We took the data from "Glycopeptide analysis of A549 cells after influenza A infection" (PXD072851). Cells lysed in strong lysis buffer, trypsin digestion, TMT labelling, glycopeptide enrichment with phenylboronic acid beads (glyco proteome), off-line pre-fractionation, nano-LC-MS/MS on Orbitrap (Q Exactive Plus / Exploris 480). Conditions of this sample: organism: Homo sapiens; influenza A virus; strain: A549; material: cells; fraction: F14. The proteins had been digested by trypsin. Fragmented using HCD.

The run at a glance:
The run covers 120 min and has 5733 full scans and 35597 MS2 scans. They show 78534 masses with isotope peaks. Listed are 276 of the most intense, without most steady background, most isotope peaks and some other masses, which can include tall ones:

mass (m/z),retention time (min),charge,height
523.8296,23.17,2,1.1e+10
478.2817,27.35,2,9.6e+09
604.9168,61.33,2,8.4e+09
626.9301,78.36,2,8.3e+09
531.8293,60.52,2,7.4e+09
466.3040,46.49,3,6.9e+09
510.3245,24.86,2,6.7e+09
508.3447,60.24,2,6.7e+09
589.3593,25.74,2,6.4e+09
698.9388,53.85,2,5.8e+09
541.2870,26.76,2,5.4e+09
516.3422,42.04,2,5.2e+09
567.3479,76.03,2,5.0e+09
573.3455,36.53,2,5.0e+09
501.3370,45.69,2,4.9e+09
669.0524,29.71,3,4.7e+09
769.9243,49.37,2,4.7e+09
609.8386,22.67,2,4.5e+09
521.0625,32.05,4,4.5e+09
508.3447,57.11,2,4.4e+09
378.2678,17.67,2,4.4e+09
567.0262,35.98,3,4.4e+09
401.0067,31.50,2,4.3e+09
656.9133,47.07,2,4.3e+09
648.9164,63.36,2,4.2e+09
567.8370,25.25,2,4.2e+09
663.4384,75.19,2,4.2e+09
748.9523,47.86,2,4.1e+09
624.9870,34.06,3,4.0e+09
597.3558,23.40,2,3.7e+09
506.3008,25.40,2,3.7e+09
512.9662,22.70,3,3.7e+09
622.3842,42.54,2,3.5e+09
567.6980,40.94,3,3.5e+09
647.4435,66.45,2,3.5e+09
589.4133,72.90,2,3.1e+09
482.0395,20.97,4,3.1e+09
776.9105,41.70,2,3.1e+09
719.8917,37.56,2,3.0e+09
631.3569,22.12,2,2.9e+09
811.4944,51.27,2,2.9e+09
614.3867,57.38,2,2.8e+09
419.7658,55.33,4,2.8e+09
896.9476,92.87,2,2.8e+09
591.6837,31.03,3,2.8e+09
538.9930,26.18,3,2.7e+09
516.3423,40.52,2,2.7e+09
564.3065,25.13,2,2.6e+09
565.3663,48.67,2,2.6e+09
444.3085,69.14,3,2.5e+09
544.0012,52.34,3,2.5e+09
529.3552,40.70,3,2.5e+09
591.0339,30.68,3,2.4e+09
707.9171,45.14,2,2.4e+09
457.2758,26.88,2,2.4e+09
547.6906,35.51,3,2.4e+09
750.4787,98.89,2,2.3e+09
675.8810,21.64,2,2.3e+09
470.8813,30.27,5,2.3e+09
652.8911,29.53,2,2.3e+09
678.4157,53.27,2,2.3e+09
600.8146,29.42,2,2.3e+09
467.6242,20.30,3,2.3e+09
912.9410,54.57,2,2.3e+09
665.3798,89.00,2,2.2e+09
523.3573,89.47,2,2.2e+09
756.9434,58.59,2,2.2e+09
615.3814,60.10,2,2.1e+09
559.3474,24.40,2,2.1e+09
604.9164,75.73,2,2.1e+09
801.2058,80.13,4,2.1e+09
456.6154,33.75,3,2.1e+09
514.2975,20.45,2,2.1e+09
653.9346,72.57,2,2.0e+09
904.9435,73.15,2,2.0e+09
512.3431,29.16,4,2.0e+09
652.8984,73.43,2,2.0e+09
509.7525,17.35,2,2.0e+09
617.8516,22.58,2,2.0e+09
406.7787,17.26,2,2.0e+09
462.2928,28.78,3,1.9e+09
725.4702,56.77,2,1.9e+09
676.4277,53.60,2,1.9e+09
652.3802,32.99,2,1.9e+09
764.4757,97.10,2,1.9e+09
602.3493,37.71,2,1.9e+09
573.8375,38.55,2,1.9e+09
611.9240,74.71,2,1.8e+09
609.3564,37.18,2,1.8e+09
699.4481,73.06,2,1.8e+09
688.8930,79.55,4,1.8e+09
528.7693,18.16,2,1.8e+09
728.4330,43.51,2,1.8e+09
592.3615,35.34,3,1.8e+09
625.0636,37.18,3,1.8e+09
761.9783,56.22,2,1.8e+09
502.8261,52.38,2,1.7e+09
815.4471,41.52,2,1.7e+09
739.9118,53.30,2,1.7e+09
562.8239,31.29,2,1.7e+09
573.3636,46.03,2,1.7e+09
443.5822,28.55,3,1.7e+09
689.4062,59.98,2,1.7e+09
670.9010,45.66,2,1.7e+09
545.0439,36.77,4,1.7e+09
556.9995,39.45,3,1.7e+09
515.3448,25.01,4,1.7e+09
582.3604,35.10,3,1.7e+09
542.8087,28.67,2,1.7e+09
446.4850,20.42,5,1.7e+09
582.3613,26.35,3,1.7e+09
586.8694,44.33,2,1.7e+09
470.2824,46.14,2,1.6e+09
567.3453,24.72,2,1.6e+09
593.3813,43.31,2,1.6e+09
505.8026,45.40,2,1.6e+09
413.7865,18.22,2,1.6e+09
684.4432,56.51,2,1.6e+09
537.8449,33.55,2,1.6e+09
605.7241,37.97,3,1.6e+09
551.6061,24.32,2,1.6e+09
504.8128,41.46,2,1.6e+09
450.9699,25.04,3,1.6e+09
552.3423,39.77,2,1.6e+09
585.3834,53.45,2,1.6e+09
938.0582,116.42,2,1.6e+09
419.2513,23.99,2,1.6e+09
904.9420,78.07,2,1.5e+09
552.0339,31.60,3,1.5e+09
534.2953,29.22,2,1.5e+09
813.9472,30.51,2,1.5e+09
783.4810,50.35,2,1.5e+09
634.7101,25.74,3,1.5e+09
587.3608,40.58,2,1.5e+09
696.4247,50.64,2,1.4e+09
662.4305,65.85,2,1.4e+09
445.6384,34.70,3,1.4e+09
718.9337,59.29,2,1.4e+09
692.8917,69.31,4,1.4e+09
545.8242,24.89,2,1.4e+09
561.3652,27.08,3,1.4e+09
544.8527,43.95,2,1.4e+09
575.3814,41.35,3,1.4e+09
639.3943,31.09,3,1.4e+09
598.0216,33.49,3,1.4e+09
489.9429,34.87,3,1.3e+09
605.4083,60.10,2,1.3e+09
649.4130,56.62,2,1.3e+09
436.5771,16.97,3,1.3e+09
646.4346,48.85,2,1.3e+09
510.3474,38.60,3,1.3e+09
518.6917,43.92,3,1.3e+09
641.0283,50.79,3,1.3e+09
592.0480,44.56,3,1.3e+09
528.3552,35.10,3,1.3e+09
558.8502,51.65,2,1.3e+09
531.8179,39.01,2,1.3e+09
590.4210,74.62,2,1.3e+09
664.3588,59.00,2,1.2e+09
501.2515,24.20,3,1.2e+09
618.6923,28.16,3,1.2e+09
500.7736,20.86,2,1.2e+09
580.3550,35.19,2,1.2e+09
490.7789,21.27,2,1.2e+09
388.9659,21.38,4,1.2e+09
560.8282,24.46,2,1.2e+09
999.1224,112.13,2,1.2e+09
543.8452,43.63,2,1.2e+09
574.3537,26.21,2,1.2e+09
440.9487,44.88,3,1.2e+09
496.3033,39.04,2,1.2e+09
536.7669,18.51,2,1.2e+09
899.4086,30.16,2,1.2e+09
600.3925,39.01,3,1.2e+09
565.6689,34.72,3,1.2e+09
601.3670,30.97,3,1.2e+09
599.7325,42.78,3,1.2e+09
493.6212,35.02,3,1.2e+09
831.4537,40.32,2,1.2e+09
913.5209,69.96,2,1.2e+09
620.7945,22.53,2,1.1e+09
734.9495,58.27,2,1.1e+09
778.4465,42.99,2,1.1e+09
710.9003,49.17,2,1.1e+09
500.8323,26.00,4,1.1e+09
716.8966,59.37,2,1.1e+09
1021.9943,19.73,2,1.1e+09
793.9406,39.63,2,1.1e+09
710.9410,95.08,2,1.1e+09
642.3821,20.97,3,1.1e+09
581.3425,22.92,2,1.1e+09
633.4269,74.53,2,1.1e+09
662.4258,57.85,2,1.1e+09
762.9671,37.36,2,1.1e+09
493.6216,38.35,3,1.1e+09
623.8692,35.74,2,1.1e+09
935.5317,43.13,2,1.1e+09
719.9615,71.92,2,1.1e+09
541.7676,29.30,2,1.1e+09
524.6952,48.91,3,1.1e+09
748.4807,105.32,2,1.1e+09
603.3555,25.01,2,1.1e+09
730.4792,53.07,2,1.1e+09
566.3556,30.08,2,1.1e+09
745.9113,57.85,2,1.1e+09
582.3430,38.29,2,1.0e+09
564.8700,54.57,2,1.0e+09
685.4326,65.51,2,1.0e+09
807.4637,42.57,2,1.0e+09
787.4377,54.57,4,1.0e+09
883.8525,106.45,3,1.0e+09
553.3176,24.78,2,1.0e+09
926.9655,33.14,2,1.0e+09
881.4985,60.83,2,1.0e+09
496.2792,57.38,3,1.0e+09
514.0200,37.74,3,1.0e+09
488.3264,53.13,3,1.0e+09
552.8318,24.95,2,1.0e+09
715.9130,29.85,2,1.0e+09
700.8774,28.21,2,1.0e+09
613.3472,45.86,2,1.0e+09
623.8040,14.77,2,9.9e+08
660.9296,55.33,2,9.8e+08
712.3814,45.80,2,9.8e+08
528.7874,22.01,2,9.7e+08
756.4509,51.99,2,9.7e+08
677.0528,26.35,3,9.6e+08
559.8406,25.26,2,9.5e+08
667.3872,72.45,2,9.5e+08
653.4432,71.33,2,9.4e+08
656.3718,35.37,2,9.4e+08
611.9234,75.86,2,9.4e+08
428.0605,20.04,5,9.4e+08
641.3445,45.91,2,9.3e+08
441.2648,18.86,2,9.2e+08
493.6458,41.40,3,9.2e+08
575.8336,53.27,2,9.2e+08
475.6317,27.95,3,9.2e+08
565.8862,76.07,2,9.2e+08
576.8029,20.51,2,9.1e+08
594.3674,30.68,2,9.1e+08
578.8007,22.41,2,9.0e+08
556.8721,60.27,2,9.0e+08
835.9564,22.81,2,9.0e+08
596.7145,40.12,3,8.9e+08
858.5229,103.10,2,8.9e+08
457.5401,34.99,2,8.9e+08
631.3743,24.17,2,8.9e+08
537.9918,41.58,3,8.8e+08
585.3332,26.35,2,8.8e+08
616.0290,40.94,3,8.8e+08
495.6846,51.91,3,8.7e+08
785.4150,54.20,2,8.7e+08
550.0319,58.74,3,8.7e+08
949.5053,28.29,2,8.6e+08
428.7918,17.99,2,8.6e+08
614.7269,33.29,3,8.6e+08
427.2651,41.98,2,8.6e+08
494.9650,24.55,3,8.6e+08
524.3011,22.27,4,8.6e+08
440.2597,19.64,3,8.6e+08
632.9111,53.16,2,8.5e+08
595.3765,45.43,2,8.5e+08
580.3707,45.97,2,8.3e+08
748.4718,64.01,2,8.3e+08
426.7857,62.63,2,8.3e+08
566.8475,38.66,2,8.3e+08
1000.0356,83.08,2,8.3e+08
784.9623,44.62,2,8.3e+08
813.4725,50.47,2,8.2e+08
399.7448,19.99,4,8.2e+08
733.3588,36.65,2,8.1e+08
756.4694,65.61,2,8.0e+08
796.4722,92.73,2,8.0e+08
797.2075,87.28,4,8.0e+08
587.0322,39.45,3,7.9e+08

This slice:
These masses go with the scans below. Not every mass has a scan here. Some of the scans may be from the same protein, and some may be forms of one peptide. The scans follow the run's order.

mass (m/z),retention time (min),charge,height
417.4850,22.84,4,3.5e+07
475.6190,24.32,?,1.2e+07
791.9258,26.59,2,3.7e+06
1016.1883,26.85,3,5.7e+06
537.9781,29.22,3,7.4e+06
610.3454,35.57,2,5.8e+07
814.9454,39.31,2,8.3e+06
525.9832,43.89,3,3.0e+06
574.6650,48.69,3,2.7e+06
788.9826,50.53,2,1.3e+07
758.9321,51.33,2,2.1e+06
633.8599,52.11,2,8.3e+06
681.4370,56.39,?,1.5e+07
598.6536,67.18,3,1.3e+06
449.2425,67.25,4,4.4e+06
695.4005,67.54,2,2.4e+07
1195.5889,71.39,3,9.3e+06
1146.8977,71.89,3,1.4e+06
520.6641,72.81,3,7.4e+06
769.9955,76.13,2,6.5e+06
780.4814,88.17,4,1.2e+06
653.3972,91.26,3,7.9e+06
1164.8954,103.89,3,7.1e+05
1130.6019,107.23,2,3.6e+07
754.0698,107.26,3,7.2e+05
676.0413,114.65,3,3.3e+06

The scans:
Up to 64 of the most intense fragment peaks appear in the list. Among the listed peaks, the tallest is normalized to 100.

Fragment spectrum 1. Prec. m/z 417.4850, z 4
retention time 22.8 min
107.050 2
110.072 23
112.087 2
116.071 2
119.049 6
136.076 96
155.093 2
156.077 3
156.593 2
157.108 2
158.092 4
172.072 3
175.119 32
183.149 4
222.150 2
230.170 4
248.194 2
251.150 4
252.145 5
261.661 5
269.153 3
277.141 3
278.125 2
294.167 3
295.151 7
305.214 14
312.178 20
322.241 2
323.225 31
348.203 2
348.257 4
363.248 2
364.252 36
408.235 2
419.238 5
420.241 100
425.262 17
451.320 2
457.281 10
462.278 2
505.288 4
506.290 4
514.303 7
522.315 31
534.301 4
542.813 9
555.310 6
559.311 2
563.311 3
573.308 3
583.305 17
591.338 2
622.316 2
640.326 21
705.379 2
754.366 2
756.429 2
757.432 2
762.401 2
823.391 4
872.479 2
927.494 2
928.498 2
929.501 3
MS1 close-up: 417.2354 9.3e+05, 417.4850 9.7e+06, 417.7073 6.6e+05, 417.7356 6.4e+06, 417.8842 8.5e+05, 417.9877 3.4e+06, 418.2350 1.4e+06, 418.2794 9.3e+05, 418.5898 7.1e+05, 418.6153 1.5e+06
Leading candidate: unknown

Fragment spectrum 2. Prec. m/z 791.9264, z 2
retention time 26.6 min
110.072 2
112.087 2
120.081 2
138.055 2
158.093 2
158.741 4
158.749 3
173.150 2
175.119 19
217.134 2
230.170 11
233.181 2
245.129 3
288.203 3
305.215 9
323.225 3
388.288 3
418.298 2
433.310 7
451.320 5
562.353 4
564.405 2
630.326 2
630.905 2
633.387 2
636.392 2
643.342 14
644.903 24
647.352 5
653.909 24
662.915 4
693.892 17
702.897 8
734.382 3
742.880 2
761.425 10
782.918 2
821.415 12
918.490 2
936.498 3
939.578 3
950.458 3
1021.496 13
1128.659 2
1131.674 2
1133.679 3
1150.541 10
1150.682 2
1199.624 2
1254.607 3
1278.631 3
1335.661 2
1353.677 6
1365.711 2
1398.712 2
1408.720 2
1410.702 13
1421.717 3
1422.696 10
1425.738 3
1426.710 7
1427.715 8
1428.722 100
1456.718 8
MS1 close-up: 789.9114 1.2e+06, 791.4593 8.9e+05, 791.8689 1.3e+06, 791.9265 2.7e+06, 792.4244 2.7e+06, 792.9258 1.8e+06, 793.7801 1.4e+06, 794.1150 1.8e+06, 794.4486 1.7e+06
Leading candidate: (+304.21)-KEAESSPFVER - moderate / K(+304.21)EAESSPFVER - very weak
The site of the modification is ambiguous.
From: Endoplasmin (HSP90B1, P14625)
What each peak is, assuming the first:
  112.087 immonium R-17
  120.081 immonium F
  158.093 y1-17
  175.119 y1
  305.215 cleaved tag
  433.310 b1
  562.353 b2
  630.326 y5-17
  633.387 b3
  647.352 y5
  734.382 y6
  782.918 p-18^2+
  821.415 y7
  918.490 b6-18
  936.498 b6
  950.458 y8
  1021.496 y9
  1150.541 y10
  1408.720 b10

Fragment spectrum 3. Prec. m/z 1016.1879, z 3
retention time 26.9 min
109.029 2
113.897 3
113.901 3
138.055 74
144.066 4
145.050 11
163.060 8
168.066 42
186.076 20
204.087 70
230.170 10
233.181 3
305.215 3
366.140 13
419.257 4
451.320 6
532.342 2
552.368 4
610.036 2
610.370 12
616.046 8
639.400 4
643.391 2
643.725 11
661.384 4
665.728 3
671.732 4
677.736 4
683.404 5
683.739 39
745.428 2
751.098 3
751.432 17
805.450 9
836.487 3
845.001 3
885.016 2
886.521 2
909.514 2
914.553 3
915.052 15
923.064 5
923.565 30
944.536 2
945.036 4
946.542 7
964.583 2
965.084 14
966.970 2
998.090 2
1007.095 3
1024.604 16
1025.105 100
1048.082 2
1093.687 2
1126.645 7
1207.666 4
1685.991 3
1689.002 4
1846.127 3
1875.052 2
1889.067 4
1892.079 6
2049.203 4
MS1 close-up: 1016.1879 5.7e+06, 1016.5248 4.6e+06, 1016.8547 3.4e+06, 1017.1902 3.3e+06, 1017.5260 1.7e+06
Leading candidate: (+304.21)-NLEK(+304.21)N(+1200.43)STK(+304.21) - strong
From: Prosaposin (PSAP, P07602)
What each peak is:
  138.055 oxonium HexNAc fragment
  144.066 oxonium HexNAc fragment
  168.066 oxonium HexNAc-2H2O
  186.076 oxonium HexNAc-H2O
  204.087 oxonium HexNAc
  305.215 cleaved tag
  366.140 oxonium HexHexNAc
  419.257 b1
  451.320 y1
  532.342 b2
  552.368 y2
  616.046 Y0^3+
  639.400 y3
  661.384 b3
  683.739 Y1^3+
  751.432 Y2^3+
  805.450 Y3^3+
  923.565 Y0^2+
  1025.105 Y1^2+
  1093.687 b4
  1126.645 Y2^2+
  1207.666 Y3^2+
  1846.127 Y0
  2049.203 Y1

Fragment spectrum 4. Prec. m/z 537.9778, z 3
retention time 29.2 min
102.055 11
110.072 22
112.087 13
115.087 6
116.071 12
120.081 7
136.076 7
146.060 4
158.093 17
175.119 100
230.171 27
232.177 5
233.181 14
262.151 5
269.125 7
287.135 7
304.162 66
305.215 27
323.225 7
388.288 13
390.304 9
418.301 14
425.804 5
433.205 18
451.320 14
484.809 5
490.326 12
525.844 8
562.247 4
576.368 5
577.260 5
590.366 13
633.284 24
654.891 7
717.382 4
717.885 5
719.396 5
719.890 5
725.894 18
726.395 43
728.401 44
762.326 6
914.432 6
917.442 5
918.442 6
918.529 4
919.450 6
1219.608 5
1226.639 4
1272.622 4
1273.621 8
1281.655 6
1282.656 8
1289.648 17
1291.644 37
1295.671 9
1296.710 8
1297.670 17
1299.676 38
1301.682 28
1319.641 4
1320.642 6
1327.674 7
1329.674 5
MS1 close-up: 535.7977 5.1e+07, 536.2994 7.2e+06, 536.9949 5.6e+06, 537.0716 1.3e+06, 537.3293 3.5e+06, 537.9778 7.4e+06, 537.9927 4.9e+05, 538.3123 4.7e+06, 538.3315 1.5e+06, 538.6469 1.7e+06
Leading candidate: (+304.21)-LK(+304.21)EAEEER - very strong
From: Protein Spindly (SPDL1, Q96EA4)
What each peak is:
  102.055 immonium E
  112.087 immonium R-17
  158.093 y1-17
  175.119 y1
  287.135 y2-17
  304.162 y2
  305.215 cleaved tag
  390.304 a1
  418.301 b1
  425.804 b2^2+
  433.205 y3
  490.326 b3^2+
  525.844 b4^2+
  562.247 y4
  590.366 b5^2+
  633.284 y5
  654.891 b6^2+
  762.326 y6

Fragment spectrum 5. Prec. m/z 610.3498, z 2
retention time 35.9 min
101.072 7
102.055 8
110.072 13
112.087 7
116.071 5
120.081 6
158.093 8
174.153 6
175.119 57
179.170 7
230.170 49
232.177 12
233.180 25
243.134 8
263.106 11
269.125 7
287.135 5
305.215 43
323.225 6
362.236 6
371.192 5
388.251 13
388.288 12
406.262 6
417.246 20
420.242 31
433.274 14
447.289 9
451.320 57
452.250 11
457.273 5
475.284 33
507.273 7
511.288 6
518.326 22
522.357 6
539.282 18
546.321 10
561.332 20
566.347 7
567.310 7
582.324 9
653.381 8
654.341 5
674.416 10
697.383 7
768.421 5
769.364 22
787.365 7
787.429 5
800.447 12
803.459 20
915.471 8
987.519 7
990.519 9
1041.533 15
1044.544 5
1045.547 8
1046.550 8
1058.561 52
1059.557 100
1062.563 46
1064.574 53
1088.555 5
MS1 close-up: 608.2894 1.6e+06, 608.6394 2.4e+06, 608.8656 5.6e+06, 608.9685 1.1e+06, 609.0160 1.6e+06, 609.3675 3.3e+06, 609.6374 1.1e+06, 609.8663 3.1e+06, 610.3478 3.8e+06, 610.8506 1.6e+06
Leading candidate: (+304.21)-QQLELER - weak / (+304.21)-QQLEIER - very weak / (+304.21)-QQIEIER - very weak
Leucine and isoleucine cannot be told apart here.
From: Centrosomal protein of 131 kDa (CEP131, Q9UPN4) (or a close relative)
What each peak is, assuming the first:
  101.072 immonium Q
  102.055 immonium E
  112.087 immonium R-17
  158.093 y1-17
  175.119 y1
  287.135 y2-17
  305.215 cleaved tag
  417.246 y3
  433.274 b1
  561.332 b2
  674.416 b3
  787.429 y6
  803.459 b4

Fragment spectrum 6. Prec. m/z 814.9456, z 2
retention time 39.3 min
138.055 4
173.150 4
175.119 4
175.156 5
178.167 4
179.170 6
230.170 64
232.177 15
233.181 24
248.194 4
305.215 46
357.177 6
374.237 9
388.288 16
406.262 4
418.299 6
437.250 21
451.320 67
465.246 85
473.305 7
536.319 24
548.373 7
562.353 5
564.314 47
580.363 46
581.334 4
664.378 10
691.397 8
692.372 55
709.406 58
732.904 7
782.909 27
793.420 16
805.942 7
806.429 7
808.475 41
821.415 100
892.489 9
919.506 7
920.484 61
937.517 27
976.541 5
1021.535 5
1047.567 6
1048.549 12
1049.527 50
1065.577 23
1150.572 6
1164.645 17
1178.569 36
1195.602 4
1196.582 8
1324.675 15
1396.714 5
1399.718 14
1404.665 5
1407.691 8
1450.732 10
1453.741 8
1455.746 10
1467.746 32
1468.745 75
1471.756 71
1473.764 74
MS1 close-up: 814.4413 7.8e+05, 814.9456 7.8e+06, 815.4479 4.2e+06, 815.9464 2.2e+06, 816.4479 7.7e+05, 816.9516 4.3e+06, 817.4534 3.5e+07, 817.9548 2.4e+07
Leading candidate: (+304.21)-C(+57.02)VQEVEEK(+304.21) - very strong
From: Programmed cell death protein 7 (PDCD7, Q8N8D1)
What each peak is:
  305.215 cleaved tag
  357.177 internal VQE
  437.250 a1
  451.320 y1
  465.246 b1
  536.319 a2
  562.353 y2-18
  564.314 b2
  580.363 y2
  664.378 a3
  691.397 y3-18
  692.372 b3
  709.406 y3
  793.420 a4
  805.942 p-18^2+
  806.429 p-17^2+
  808.475 y4
  821.415 b4
  892.489 a5
  919.506 y5-18
  920.484 b5
  937.517 y5
  1021.535 a6
  1047.567 y6-18
  1048.549 y6-17
  1049.527 b6
  1065.577 y6
  1150.572 a7
  1164.645 y7
  1178.569 b7

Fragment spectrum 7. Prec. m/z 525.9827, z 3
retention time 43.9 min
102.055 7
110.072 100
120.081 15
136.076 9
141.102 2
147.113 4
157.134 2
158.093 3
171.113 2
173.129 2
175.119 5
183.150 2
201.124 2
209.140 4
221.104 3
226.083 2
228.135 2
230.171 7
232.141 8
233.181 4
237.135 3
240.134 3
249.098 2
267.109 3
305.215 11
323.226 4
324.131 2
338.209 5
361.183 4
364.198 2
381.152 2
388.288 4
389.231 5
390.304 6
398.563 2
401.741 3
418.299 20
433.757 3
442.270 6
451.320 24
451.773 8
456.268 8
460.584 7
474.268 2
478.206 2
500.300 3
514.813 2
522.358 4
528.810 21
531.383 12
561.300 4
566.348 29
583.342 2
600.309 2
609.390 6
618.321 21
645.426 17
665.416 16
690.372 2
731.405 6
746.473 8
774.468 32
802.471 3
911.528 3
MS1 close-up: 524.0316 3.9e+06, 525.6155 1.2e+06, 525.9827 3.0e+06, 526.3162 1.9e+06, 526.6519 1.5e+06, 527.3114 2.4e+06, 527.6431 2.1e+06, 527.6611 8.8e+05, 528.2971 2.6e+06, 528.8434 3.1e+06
Leading candidate: (+304.21)-IINEHVDK(+304.21) - very strong
From: Isoform 5 of Synaptotagmin-like protein 2 (SYTL2, Q9HCH5-7)
What each peak is:
  102.055 immonium E
  110.072 immonium H
  209.140 internal HV-28
  228.135 internal IN
  237.135 internal HV
  249.098 internal EH-18
  267.109 internal EH
  305.215 cleaved tag
  381.152 internal NEH
  390.304 a1
  401.741 y4^2+
  418.299 b1
  451.320 y1
  456.268 b5^2+
  531.383 b2
  566.348 y2
  645.426 b3
  665.416 y3
  746.473 a4
  774.468 b4
  802.471 y4
  911.528 b5

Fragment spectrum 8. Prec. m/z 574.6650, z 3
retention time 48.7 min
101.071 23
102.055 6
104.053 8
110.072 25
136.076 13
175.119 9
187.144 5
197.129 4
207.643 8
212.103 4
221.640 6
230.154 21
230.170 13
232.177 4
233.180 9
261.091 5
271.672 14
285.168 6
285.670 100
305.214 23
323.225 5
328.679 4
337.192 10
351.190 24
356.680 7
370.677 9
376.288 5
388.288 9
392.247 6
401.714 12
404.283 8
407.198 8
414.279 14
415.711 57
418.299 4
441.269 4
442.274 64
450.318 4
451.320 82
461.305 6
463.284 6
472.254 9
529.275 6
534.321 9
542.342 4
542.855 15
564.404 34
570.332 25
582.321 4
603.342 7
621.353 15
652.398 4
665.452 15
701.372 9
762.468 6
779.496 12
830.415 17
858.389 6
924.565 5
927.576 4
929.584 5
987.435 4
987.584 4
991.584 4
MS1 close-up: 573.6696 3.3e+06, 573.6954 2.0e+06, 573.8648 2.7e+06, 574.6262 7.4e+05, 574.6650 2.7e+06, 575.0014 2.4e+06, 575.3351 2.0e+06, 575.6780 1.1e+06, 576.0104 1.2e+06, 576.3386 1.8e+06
Leading candidate: (+304.21)-HQMELNTLK(+304.21) - strong
From: Centrosomal protein of 131 kDa (CEP131, Q9UPN4)
What each peak is:
  101.071 immonium Q
  102.055 immonium E
  104.053 immonium M
  110.072 immonium H
  221.640 b1^2+
  261.091 internal ME
  285.670 b2^2+
  305.214 cleaved tag
  351.190 b3^2+
  407.198 b4-17^2+
  414.279 a1
  415.711 b4^2+
  442.274 b1
  451.320 y1
  472.254 b5^2+
  529.275 b6^2+
  542.342 a2
  564.404 y2
  570.332 b2
  665.452 y3
  701.372 b3
  762.468 y4-17
  779.496 y4
  830.415 b4

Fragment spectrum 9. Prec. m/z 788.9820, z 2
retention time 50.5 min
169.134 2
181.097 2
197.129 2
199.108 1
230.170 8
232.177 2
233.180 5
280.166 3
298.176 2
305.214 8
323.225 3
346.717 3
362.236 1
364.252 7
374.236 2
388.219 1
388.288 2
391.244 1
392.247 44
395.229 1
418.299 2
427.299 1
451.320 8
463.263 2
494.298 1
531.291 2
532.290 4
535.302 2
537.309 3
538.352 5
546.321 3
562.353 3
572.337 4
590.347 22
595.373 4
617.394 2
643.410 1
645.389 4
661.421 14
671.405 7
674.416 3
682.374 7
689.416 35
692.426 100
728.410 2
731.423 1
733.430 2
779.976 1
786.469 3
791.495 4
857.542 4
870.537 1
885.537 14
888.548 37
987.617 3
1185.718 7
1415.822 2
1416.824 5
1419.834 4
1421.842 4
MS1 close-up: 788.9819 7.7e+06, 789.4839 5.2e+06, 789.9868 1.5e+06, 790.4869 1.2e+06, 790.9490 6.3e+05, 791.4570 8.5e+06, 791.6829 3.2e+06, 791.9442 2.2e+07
Leading candidate: (+304.21)-SPTVPVPGSK(+304.21) - very strong
From: Calmodulin-regulated spectrin-associated protein 1 (CAMSAP1, Q5T5Y3)
What each peak is:
  169.134 internal VP-28
  181.097 internal PT-18
  197.129 internal VP
  199.108 internal PT
  280.166 internal PTV-18
  298.176 internal PTV
  305.214 cleaved tag
  364.252 a1
  392.247 b1
  395.229 internal PTVP
  451.320 y1
  494.298 internal PTVPV
  538.352 y2
  562.353 a3
  572.337 b3-18
  590.347 b3
  595.373 y3
  661.421 a4
  671.405 b4-18
  674.416 y4-18
  689.416 b4
  692.426 y4
  779.976 p-18^2+
  786.469 b5
  791.495 y5
  857.542 a6
  870.537 y6-18
  885.537 b6
  888.548 y6
  987.617 y7
  1185.718 y9

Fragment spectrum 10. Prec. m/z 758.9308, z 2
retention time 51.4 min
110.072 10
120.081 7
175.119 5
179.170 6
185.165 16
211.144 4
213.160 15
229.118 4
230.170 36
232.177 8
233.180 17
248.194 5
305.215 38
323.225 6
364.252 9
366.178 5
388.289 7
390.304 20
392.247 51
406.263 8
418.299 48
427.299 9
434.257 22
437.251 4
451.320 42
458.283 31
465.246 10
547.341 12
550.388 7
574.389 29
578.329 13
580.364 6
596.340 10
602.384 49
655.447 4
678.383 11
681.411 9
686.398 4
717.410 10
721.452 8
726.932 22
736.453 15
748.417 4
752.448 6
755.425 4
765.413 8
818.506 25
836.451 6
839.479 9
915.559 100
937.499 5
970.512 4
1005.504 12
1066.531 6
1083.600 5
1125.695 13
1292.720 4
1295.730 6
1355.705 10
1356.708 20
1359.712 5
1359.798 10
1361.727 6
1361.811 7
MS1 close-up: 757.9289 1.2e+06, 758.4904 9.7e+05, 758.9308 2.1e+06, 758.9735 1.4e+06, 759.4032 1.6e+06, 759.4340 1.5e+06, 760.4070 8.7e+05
Leading candidate: (+304.21)-ELMSATEK(+304.21) - very strong
From: Centrosomal protein of 131 kDa (CEP131, Q9UPN4)
What each peak is:
  305.215 cleaved tag
  406.263 a1
  434.257 b1
  451.320 y1
  547.341 b2
  580.364 y2
  678.383 b3
  681.411 y3
  752.448 y4
  765.413 b4
  836.451 b5
  839.479 y5
  937.499 b6
  970.512 y6
  1083.600 y7

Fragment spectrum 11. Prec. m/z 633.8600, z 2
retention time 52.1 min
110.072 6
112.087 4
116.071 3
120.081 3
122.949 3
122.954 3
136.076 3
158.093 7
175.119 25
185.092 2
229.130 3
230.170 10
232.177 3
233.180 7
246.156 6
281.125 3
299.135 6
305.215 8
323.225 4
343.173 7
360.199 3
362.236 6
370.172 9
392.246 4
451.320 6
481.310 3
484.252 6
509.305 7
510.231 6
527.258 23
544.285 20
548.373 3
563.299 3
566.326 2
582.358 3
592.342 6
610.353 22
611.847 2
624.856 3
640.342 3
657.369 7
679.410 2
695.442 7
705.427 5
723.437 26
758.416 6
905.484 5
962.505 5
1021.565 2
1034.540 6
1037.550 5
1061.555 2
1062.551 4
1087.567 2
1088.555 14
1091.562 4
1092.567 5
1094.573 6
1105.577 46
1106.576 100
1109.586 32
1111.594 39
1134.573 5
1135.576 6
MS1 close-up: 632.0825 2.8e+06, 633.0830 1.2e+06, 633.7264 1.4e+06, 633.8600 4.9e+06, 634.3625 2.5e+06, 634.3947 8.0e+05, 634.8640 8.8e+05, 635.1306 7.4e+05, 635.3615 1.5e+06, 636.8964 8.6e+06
Leading candidate: (+304.21)-GFTLPSNAR - very strong
From: Centrosomal protein of 131 kDa (CEP131, Q9UPN4)
What each peak is:
  112.087 immonium R-17
  120.081 immonium F
  158.093 y1-17
  175.119 y1
  229.130 y2-17
  246.156 y2
  281.125 internal PSN-18
  299.135 internal PSN
  305.215 cleaved tag
  343.173 y3-17
  360.199 y3
  362.236 b1
  370.172 internal PSNA
  481.310 a2
  509.305 b2
  527.258 y5-17
  544.285 y5
  582.358 a3
  592.342 b3-18
  610.353 b3
  624.856 p-18^2+
  640.342 y6-17
  657.369 y6
  695.442 a4
  705.427 b4-18
  723.437 b4
  758.416 y7
  905.484 y8
  1021.565 b7

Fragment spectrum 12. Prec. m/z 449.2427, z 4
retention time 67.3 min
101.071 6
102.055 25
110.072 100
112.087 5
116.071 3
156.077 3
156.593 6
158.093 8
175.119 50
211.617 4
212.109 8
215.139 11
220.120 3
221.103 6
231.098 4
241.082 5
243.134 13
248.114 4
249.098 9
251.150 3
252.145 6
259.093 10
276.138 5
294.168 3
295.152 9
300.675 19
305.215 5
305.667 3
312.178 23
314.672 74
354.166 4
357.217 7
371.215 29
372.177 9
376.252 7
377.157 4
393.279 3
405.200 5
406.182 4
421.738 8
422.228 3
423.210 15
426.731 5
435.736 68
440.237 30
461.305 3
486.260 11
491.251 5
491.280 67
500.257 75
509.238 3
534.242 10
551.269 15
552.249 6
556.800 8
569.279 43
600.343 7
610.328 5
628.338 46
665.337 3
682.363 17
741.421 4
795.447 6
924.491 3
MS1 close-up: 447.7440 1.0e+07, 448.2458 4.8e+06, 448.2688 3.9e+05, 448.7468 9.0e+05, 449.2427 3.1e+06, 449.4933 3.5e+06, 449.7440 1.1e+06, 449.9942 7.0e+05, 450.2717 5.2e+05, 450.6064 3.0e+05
Leading candidate: (+304.21)-ADHLEELLEQHR - very strong
From: Centrosomal protein of 131 kDa (CEP131, Q9UPN4)
What each peak is:
  101.071 immonium Q
  102.055 immonium E
  110.072 immonium H
  112.087 immonium R-17
  156.593 y2^2+
  158.093 y1-17
  175.119 y1
  212.109 y3-17^2+
  215.139 internal LE-28
  231.098 internal EE-28
  241.082 internal EE-18
  243.134 internal LE
  251.150 internal HL
  259.093 internal EE
  276.138 y4-18^2+
  294.168 y2-18
  295.152 y2-17
  305.215 cleaved tag
  305.667 b3-18^2+
  312.178 y2
  314.672 b3^2+
  354.166 internal LEE-18
  371.215 b4^2+
  372.177 internal LEE
  376.252 b1
  422.228 y3-18
  423.210 y3-17
  426.731 b5-18^2+
  435.736 b5^2+
  440.237 y3
  491.251 b6-18^2+
  491.280 b2
  500.257 b6^2+
  509.238 internal HLEE
  551.269 y4-18
  552.249 y4-17
  556.800 b7^2+
  569.279 y4
  600.343 a3
  610.328 b3-18
  628.338 b3
  665.337 y5-17
  682.363 y5
  741.421 b4
  795.447 y6
  924.491 y7

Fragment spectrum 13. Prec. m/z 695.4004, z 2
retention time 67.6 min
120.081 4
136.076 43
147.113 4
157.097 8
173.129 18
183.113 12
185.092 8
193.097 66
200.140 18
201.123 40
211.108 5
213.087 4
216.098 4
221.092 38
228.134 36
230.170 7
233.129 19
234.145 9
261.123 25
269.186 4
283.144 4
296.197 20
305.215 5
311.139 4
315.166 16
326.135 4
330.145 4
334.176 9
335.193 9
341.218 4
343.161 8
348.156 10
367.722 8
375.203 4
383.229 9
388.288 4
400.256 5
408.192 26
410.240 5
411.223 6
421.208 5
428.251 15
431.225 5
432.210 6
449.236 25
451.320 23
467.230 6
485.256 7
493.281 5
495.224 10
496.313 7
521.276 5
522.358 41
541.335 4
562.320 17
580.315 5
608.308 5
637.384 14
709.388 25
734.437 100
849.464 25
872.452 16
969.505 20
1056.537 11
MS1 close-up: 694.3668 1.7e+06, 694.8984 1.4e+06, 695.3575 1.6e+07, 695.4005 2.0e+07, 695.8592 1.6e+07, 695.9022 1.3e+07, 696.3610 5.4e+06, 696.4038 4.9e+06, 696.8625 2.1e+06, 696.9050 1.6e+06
Leading candidate: LSLNIDPDAK(+304.21) - very strong
From: Endoplasmin (HSP90B1, P14625)
What each peak is:
  173.129 a2
  183.113 b2-18
  201.123 b2
  296.197 b3-18
  305.215 cleaved tag
  315.166 internal SLN
  341.218 internal LNI
  343.161 internal NID
  400.256 a4
  410.240 b4-18
  411.223 b4-17
  428.251 b4
  451.320 y1
  522.358 y2
  541.335 b5
  637.384 y3
  734.437 y4
  849.464 y5

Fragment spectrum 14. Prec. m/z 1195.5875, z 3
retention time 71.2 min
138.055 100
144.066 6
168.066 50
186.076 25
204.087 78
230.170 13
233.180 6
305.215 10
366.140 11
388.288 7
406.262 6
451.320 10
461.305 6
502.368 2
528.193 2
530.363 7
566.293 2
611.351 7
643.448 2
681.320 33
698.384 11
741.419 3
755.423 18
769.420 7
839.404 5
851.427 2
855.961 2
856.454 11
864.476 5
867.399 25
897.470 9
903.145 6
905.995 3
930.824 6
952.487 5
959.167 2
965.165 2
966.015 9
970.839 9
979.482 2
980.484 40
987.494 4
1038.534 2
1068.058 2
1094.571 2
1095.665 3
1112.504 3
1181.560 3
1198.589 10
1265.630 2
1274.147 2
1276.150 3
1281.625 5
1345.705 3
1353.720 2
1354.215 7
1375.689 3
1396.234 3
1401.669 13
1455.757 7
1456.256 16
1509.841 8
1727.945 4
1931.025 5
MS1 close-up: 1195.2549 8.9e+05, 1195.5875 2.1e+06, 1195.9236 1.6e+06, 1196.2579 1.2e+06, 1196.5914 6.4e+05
Leading candidate: (+304.21)-TC(+57.02)DWLPK(+304.21)PNMSASC(+57.02)K(+304.21) plus an N-glycan near 876 Da; its composition is open, taking the precursor as the M+1 isotope peak - strong
From: Prosaposin (PSAP, P07602)
What each peak is:
  138.055 oxonium HexNAc fragment
  144.066 oxonium HexNAc fragment
  168.066 oxonium HexNAc-2H2O
  186.076 oxonium HexNAc-H2O
  204.087 oxonium HexNAc
  305.215 cleaved tag
  366.140 oxonium HexHexNAc
  406.262 b1
  451.320 y1
  502.368 internal PK(+304.21)-28
  528.193 oxonium Hex2HexNAc
  530.363 internal PK(+304.21)
  566.293 b2
  611.351 y2
  643.448 internal LPK(+304.21)
  681.320 b3
  698.384 y3
  755.423 b7^2+
  769.420 y4
  839.404 a4
  855.961 y10-17^2+
  856.454 y5
  864.476 y10^2+
  867.399 b4
  903.145 Y0^3+
  952.487 a5
  970.839 Y1^3+
  980.484 b5
  987.494 y6
  1038.534 Y2^3+
  1181.560 y8-17
  1198.589 y8
  1354.215 Y0^2+
  1455.757 Y1^2+
  1456.256 Y1^2+ iso1
  1509.841 b7
  1727.945 y10

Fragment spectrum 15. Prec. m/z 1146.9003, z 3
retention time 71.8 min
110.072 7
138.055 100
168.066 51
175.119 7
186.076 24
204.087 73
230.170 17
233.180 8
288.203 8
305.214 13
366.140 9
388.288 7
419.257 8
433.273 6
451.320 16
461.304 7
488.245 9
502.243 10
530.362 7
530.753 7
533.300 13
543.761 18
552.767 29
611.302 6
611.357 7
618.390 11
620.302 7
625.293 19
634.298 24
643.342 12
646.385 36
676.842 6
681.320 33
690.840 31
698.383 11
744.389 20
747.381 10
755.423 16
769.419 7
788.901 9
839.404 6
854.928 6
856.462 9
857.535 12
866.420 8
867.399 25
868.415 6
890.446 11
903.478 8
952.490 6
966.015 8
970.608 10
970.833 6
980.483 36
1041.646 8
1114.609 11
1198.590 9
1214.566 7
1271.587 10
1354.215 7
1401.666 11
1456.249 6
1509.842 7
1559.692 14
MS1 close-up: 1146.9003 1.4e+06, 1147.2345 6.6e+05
Leading candidate: (+304.21)-TC(+57.02)DWLPK(+304.21)PN(+730.26)MSASC(+57.02)K(+304.21) via the M+1 peak - strong
From: Prosaposin (PSAP, P07602)
What each peak is:
  138.055 oxonium HexNAc fragment
  168.066 oxonium HexNAc-2H2O
  186.076 oxonium HexNAc-H2O
  204.087 oxonium HexNAc
  305.214 cleaved tag
  366.140 oxonium HexHexNAc
  451.320 y1
  530.362 internal PK(+304.21)
  611.357 y2
  681.320 b3
  698.383 y3
  755.423 b7^2+
  769.419 y4
  839.404 a4
  867.399 b4
  952.490 a5
  970.833 Y1^3+
  980.483 b5
  1198.590 y8
  1354.215 Y0^2+
  1509.842 b7

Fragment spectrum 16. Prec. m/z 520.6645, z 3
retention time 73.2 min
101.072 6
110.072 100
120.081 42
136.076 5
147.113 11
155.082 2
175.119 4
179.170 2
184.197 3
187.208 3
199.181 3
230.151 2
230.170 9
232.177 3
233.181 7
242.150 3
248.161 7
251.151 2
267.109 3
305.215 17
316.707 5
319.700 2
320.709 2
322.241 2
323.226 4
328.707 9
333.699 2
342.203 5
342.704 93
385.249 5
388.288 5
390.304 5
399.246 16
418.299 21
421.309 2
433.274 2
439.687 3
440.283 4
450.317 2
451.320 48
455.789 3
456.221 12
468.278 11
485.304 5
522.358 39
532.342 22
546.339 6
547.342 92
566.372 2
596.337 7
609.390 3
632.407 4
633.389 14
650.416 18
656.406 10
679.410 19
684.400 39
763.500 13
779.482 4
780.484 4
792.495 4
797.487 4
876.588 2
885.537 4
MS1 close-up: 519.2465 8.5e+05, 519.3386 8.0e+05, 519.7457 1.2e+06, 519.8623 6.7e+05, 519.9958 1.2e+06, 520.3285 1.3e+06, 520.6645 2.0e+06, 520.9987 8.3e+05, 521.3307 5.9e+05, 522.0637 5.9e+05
Leading candidate: (+304.21)-LEHLLQAK(+304.21) - very strong
From: Centrosomal protein of 131 kDa (CEP131, Q9UPN4)
What each peak is:
  101.072 immonium Q
  110.072 immonium H
  242.150 internal LQ
  251.151 internal HL
  267.109 internal EH
  305.215 cleaved tag
  333.699 b3-18^2+
  342.704 b3^2+
  390.304 a1
  399.246 b4^2+
  418.299 b1
  451.320 y1
  455.789 b5^2+
  522.358 y2
  547.342 b2
  632.407 y3-18
  633.389 y3-17
  650.416 y3
  656.406 a3
  684.400 b3
  763.500 y4
  779.482 b4-18
  797.487 b4
  876.588 y5

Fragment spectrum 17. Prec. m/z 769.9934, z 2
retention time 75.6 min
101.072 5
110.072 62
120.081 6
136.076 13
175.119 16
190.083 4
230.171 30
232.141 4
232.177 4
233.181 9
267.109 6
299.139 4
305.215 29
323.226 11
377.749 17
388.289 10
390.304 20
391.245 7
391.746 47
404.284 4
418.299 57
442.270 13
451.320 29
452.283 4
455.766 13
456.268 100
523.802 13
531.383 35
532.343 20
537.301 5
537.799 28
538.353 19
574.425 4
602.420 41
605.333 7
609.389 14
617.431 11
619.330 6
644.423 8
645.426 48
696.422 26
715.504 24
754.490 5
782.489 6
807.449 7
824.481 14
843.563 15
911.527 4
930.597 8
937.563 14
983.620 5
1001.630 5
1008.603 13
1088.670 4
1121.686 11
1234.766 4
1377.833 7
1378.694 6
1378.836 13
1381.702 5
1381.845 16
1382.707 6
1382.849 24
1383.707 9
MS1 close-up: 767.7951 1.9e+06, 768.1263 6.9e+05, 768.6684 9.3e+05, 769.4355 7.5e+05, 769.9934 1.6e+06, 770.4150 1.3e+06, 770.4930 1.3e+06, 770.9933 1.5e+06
Leading candidate: (+304.21)-LLALQSASK(+304.21) - very strong
From: Zinc finger C3H1 domain-containing protein (ZFC3H1, O60293)
What each peak is:
  101.072 immonium Q
  305.215 cleaved tag
  390.304 a1
  418.299 b1
  451.320 y1
  531.383 b2
  538.353 y2
  574.425 a3
  602.420 b3
  609.389 y3
  696.422 y4
  715.504 b4
  807.449 y5-17
  824.481 y5
  843.563 b5
  930.597 b6
  937.563 y6
  983.620 b7-18
  1001.630 b7
  1008.603 y7
  1088.670 b8
  1121.686 y8

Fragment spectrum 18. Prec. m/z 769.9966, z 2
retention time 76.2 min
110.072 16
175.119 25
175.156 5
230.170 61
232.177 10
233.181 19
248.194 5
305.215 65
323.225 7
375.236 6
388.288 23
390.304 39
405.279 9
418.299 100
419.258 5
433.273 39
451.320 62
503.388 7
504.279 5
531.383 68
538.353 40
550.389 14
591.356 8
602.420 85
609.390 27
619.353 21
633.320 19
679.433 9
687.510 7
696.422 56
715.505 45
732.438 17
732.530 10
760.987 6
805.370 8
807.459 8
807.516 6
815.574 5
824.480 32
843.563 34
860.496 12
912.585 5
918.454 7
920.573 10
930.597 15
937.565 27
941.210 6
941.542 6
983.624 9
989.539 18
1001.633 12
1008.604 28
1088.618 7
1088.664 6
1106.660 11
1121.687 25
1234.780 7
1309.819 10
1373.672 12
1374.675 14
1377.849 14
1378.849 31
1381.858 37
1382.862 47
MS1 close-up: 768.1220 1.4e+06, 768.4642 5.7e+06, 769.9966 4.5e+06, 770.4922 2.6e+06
The same precursor as scan 17. Recurring here: that scan's y1, y2, y3, y4, y5, y6, y7 and y8.
Leading candidate: (+304.21)-LLALQSASK(+304.21) - very strong
From: Zinc finger C3H1 domain-containing protein (ZFC3H1, O60293)
What each peak is:
  305.215 cleaved tag
  390.304 a1
  418.299 b1
  451.320 y1
  503.388 a2
  531.383 b2
  538.353 y2
  602.420 b3
  609.390 y3
  687.510 a4
  696.422 y4
  715.505 b4
  760.987 p-18^2+
  807.459 y5-17
  815.574 a5
  824.480 y5
  843.563 b5
  912.585 b6-18
  930.597 b6
  937.565 y6
  983.624 b7-18
  1001.633 b7
  1008.604 y7
  1088.664 b8
  1121.687 y8
Probable co-eluting peptide: (+304.21)-QWLQEVK(+304.21), charge 2, m/z 769.96; its peaks: y2 550.389, b2 619.353, y3 679.433, b3 732.438, b4 860.496, y5 920.573, b5 989.539, y6 1106.660

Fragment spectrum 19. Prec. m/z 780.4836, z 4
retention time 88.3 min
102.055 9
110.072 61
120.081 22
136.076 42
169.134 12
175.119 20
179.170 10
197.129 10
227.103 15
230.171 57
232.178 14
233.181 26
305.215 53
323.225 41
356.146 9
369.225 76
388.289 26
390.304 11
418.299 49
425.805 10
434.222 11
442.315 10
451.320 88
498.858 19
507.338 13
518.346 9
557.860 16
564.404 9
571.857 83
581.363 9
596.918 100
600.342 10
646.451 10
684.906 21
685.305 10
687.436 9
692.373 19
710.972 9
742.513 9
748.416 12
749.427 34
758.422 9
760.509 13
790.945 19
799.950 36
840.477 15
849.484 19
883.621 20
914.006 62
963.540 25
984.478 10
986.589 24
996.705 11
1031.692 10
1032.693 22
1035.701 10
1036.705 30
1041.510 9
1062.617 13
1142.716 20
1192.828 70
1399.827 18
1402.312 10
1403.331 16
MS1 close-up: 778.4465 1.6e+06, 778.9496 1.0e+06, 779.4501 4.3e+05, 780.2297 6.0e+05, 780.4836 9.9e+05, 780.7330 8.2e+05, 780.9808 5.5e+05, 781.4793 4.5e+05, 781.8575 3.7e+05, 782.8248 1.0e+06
Leading candidate: (+304.21)-LK(+304.21)YEPEETVEVPVLK(+304.21)K(+304.21) via the M+1 peak - very strong
From: Protein Spindly (SPDL1, Q96EA4)
What each peak is:
  102.055 immonium E
  136.076 immonium Y
  169.134 internal VP-28
  197.129 internal VP
  227.103 internal EP
  305.215 cleaved tag
  356.146 internal EPE
  390.304 a1
  418.299 b1
  425.805 b2^2+
  442.315 y2^2+
  451.320 y1
  498.858 y3^2+
  507.338 b3^2+
  571.857 b4^2+
  596.918 y5^2+
  646.451 y6^2+
  684.906 b6^2+
  685.305 internal PEETVE
  710.972 y7^2+
  742.513 internal PVLK(+304.21)
  749.427 b7^2+
  760.509 y8^2+
  790.945 b8-18^2+
  799.950 b8^2+
  840.477 b9-18^2+
  849.484 b9^2+
  883.621 y2
  914.006 b10^2+
  963.540 b11^2+
  996.705 y3
  1142.716 b4
  1192.828 y5

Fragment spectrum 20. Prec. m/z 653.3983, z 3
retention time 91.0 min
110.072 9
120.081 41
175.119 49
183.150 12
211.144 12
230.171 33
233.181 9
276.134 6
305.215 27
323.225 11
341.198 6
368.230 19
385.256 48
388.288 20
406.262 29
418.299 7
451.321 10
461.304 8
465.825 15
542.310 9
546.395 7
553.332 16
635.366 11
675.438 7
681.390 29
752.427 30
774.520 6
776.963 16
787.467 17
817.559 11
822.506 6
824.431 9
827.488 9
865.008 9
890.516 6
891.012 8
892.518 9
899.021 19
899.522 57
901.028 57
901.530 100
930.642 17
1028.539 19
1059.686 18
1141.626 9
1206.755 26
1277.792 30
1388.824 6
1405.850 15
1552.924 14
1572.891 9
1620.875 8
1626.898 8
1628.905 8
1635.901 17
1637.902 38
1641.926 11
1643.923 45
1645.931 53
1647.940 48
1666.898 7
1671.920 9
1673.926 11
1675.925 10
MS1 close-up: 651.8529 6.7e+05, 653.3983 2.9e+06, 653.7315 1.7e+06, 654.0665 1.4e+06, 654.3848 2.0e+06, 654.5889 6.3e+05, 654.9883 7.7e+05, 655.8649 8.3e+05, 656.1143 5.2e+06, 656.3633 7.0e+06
Leading candidate: (+304.21)-TFQAFELK(+304.21)PLR - very strong
From: Zinc finger C3H1 domain-containing protein (ZFC3H1, O60293)
What each peak is:
  120.081 immonium F
  175.119 y1
  305.215 cleaved tag
  368.230 y3-17
  385.256 y3
  406.262 b1
  465.825 y5^2+
  553.332 b2
  675.438 internal ELK(+304.21)
  681.390 b3
  752.427 b4
  776.963 y10^2+
  787.467 b8^2+
  817.559 y4
  822.506 internal FELK(+304.21)
  930.642 y5
  1028.539 b6
  1059.686 y6
  1141.626 b7
  1206.755 y7
  1277.792 y8
  1388.824 y9-17
  1405.850 y9
  1552.924 y10

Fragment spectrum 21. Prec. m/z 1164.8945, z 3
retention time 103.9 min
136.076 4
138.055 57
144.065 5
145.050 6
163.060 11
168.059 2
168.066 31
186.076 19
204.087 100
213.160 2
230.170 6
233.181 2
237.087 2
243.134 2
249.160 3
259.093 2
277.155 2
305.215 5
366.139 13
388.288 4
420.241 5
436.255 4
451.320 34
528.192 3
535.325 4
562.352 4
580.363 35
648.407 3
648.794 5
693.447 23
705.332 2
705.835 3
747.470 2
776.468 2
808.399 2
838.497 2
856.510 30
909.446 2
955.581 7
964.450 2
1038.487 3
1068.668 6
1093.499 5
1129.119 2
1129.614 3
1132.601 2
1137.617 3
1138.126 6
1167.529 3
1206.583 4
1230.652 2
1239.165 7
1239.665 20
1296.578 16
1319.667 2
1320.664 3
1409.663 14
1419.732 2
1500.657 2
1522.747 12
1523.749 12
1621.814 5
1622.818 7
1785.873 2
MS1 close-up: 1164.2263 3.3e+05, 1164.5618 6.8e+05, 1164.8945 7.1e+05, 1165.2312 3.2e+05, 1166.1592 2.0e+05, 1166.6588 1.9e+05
Leading candidate: (+304.21)-DN(+1216.42)ATEEEILVYLEK(+304.21) via the M+2 peak - strong
From: Prosaposin (PSAP, P07602)
What each peak is:
  136.076 immonium Y
  138.055 oxonium HexNAc fragment
  144.065 oxonium HexNAc fragment
  168.066 oxonium HexNAc-2H2O
  186.076 oxonium HexNAc-H2O
  204.087 oxonium HexNAc
  213.160 internal LV
  243.134 internal EI
  249.160 internal YL-28
  259.093 internal EE
  277.155 internal YL
  305.215 cleaved tag
  366.139 oxonium HexHexNAc
  420.241 b1
  451.320 y1
  528.192 oxonium Hex2HexNAc
  562.352 y2-18
  580.363 y2
  693.447 y3
  838.497 y4-18
  856.510 y4
  955.581 y5
  964.450 b6
  1068.668 y6
  1093.499 b7
  1137.617 Y0^2+
  1138.126 Y0^2+ iso1
  1206.583 b8
  1239.165 Y1^2+
  1239.665 Y1^2+ iso1
  1319.667 b9
  1320.664 b9 iso1

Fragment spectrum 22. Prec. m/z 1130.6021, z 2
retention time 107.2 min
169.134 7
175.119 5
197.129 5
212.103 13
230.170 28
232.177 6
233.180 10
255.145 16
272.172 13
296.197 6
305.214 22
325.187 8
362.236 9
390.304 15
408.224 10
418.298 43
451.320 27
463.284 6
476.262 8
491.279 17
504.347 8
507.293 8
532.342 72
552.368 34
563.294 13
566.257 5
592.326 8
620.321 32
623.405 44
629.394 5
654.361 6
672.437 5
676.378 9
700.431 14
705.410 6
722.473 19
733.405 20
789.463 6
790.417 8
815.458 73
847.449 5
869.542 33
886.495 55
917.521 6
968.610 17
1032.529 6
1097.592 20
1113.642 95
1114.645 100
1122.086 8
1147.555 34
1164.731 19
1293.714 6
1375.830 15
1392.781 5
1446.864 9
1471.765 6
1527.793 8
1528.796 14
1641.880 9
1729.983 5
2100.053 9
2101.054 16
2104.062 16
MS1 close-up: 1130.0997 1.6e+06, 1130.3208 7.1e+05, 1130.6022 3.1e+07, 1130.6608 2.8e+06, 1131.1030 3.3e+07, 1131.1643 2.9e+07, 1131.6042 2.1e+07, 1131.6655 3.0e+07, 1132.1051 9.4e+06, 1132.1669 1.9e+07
Leading candidate: (+304.21)-GEELGGGQDPVQLLSGFPR - very strong
From: UBX domain-containing protein 1 (UBXN1, Q04323)
What each peak is:
  175.119 y1
  255.145 y2-17
  272.172 y2
  305.214 cleaved tag
  325.187 internal PVQ
  362.236 b1
  463.284 a2
  476.262 y4
  491.279 b2
  563.294 y5
  592.326 a3
  620.321 b3
  676.378 y6
  705.410 a4
  733.405 b4
  789.463 y7
  847.449 b6
  917.521 y8
  1032.529 b8
  1113.642 y10
  1114.645 y10 iso1
  1122.086 p-17^2+
  1147.555 b9
  1527.793 y15
  1528.796 y15 iso1
Probable co-eluting peptide: (+304.21)-LNPADAPNPVVFVATK(+304.21), charge 2, m/z 1131.17; its peaks: y1 451.320, b2 532.342, y2 552.368, y3 623.405, b3 629.394, b4 700.431, y4 722.473, b5 815.458, y5 869.542, b6 886.495, y6 968.610, b8 1097.592, y8 1164.731, b10 1293.714, y10 1375.830, b11 1392.781, y11 1446.864, y14 1729.983

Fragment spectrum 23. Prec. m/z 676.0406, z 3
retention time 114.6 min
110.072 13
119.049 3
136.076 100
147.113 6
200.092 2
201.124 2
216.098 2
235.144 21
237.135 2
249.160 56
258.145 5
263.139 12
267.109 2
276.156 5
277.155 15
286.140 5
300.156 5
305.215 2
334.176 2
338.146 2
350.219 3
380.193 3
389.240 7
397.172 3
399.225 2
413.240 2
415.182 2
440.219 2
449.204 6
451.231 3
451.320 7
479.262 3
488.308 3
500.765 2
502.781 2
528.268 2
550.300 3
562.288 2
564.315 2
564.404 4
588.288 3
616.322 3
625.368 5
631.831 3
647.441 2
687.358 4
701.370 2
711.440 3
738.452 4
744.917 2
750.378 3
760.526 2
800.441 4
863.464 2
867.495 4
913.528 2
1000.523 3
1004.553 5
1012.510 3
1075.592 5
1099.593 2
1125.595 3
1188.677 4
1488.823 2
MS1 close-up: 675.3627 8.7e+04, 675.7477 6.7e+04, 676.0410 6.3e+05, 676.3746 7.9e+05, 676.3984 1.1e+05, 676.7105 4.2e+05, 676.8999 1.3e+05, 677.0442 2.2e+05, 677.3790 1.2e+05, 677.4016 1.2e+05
Leading candidate: unassigned

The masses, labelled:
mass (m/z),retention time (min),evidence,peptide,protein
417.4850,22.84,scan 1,unknown,-
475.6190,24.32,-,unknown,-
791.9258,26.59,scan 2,(+304.21)-KEAESSPFVER (site uncertain),HSP90B1
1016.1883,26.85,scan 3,(+304.21)-NLEK(+304.21)N(+1200.43)STK(+304.21),PSAP
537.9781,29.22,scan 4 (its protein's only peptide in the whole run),(+304.21)-LK(+304.21)EAEEER,SPDL1 (rests on one peptide)
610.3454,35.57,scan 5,(+304.21)-QQLELER (I or L uncertain),CEP131 (or a close relative)
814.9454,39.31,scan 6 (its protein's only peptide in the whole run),(+304.21)-C(+57.02)VQEVEEK(+304.21),PDCD7 (rests on one peptide)
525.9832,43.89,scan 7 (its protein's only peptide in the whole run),(+304.21)-IINEHVDK(+304.21),SYTL2 (rests on one peptide)
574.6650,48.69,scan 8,(+304.21)-HQMELNTLK(+304.21),CEP131
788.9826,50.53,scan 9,(+304.21)-SPTVPVPGSK(+304.21),CAMSAP1
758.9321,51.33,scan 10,(+304.21)-ELMSATEK(+304.21),CEP131
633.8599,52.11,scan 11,(+304.21)-GFTLPSNAR,CEP131
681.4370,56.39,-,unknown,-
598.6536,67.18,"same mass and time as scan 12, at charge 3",(+304.21)-ADHLEELLEQHR,CEP131
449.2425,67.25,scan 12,(+304.21)-ADHLEELLEQHR,CEP131
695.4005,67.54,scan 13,LSLNIDPDAK(+304.21),HSP90B1
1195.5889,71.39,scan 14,"(+304.21)-TC(+57.02)DWLPK(+304.21)PNMSASC(+57.02)K(+304.21) with an N-glycan of about 876 Da, composition not settled, taking the precursor as the M+1 isotope peak",PSAP
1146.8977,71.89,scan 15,(+304.21)-TC(+57.02)DWLPK(+304.21)PN(+730.26)MSASC(+57.02)K(+304.21) via the M+1 peak,PSAP
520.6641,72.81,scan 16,(+304.21)-LEHLLQAK(+304.21),CEP131
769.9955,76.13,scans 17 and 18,(+304.21)-LLALQSASK(+304.21),ZFC3H1
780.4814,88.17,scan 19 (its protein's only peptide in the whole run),(+304.21)-LK(+304.21)YEPEETVEVPVLK(+304.21)K(+304.21) via the M+1 peak,SPDL1 (rests on one peptide)
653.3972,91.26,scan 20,(+304.21)-TFQAFELK(+304.21)PLR,ZFC3H1
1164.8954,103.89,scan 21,(+304.21)-DN(+1216.42)ATEEEILVYLEK(+304.21) via the M+2 peak,PSAP
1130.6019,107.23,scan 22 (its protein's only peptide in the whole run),(+304.21)-GEELGGGQDPVQLLSGFPR,UBXN1 (rests on one peptide)
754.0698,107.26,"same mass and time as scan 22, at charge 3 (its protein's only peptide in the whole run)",(+304.21)-GEELGGGQDPVQLLSGFPR,UBXN1 (rests on one peptide)
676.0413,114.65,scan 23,unknown,-

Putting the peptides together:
- Scans 2 and 13: 2 peptides of Endoplasmin (HSP90B1, P14625). These scans cover residues 547-557 and 745-754 of its 803 residues.
- Scans 3, 14, 15 and 21: 3 peptides of Prosaposin (PSAP, P07602). These scans cover residues 79-107 and 422-429 of its 524 residues.
- Scans 4 and 19: 2 peptides of Protein Spindly (SPDL1, Q96EA4). These scans cover residues 13-20 and 436-451 of its 605 residues.
- Scans 5, 8, 10, 11, 12 and 16: 6 peptides of Centrosomal protein of 131 kDa (CEP131, Q9UPN4). These scans cover residues 135-143, 293-300, 682-689, 851-866 and 1065-1076 of its 1083 residues. 1 of the peptides could also come from a close relative.
- Scans 17, 18 and 20: 2 peptides of Zinc finger C3H1 domain-containing protein (ZFC3H1, O60293). These scans cover residues 295-305 and 376-384 of its 1989 residues.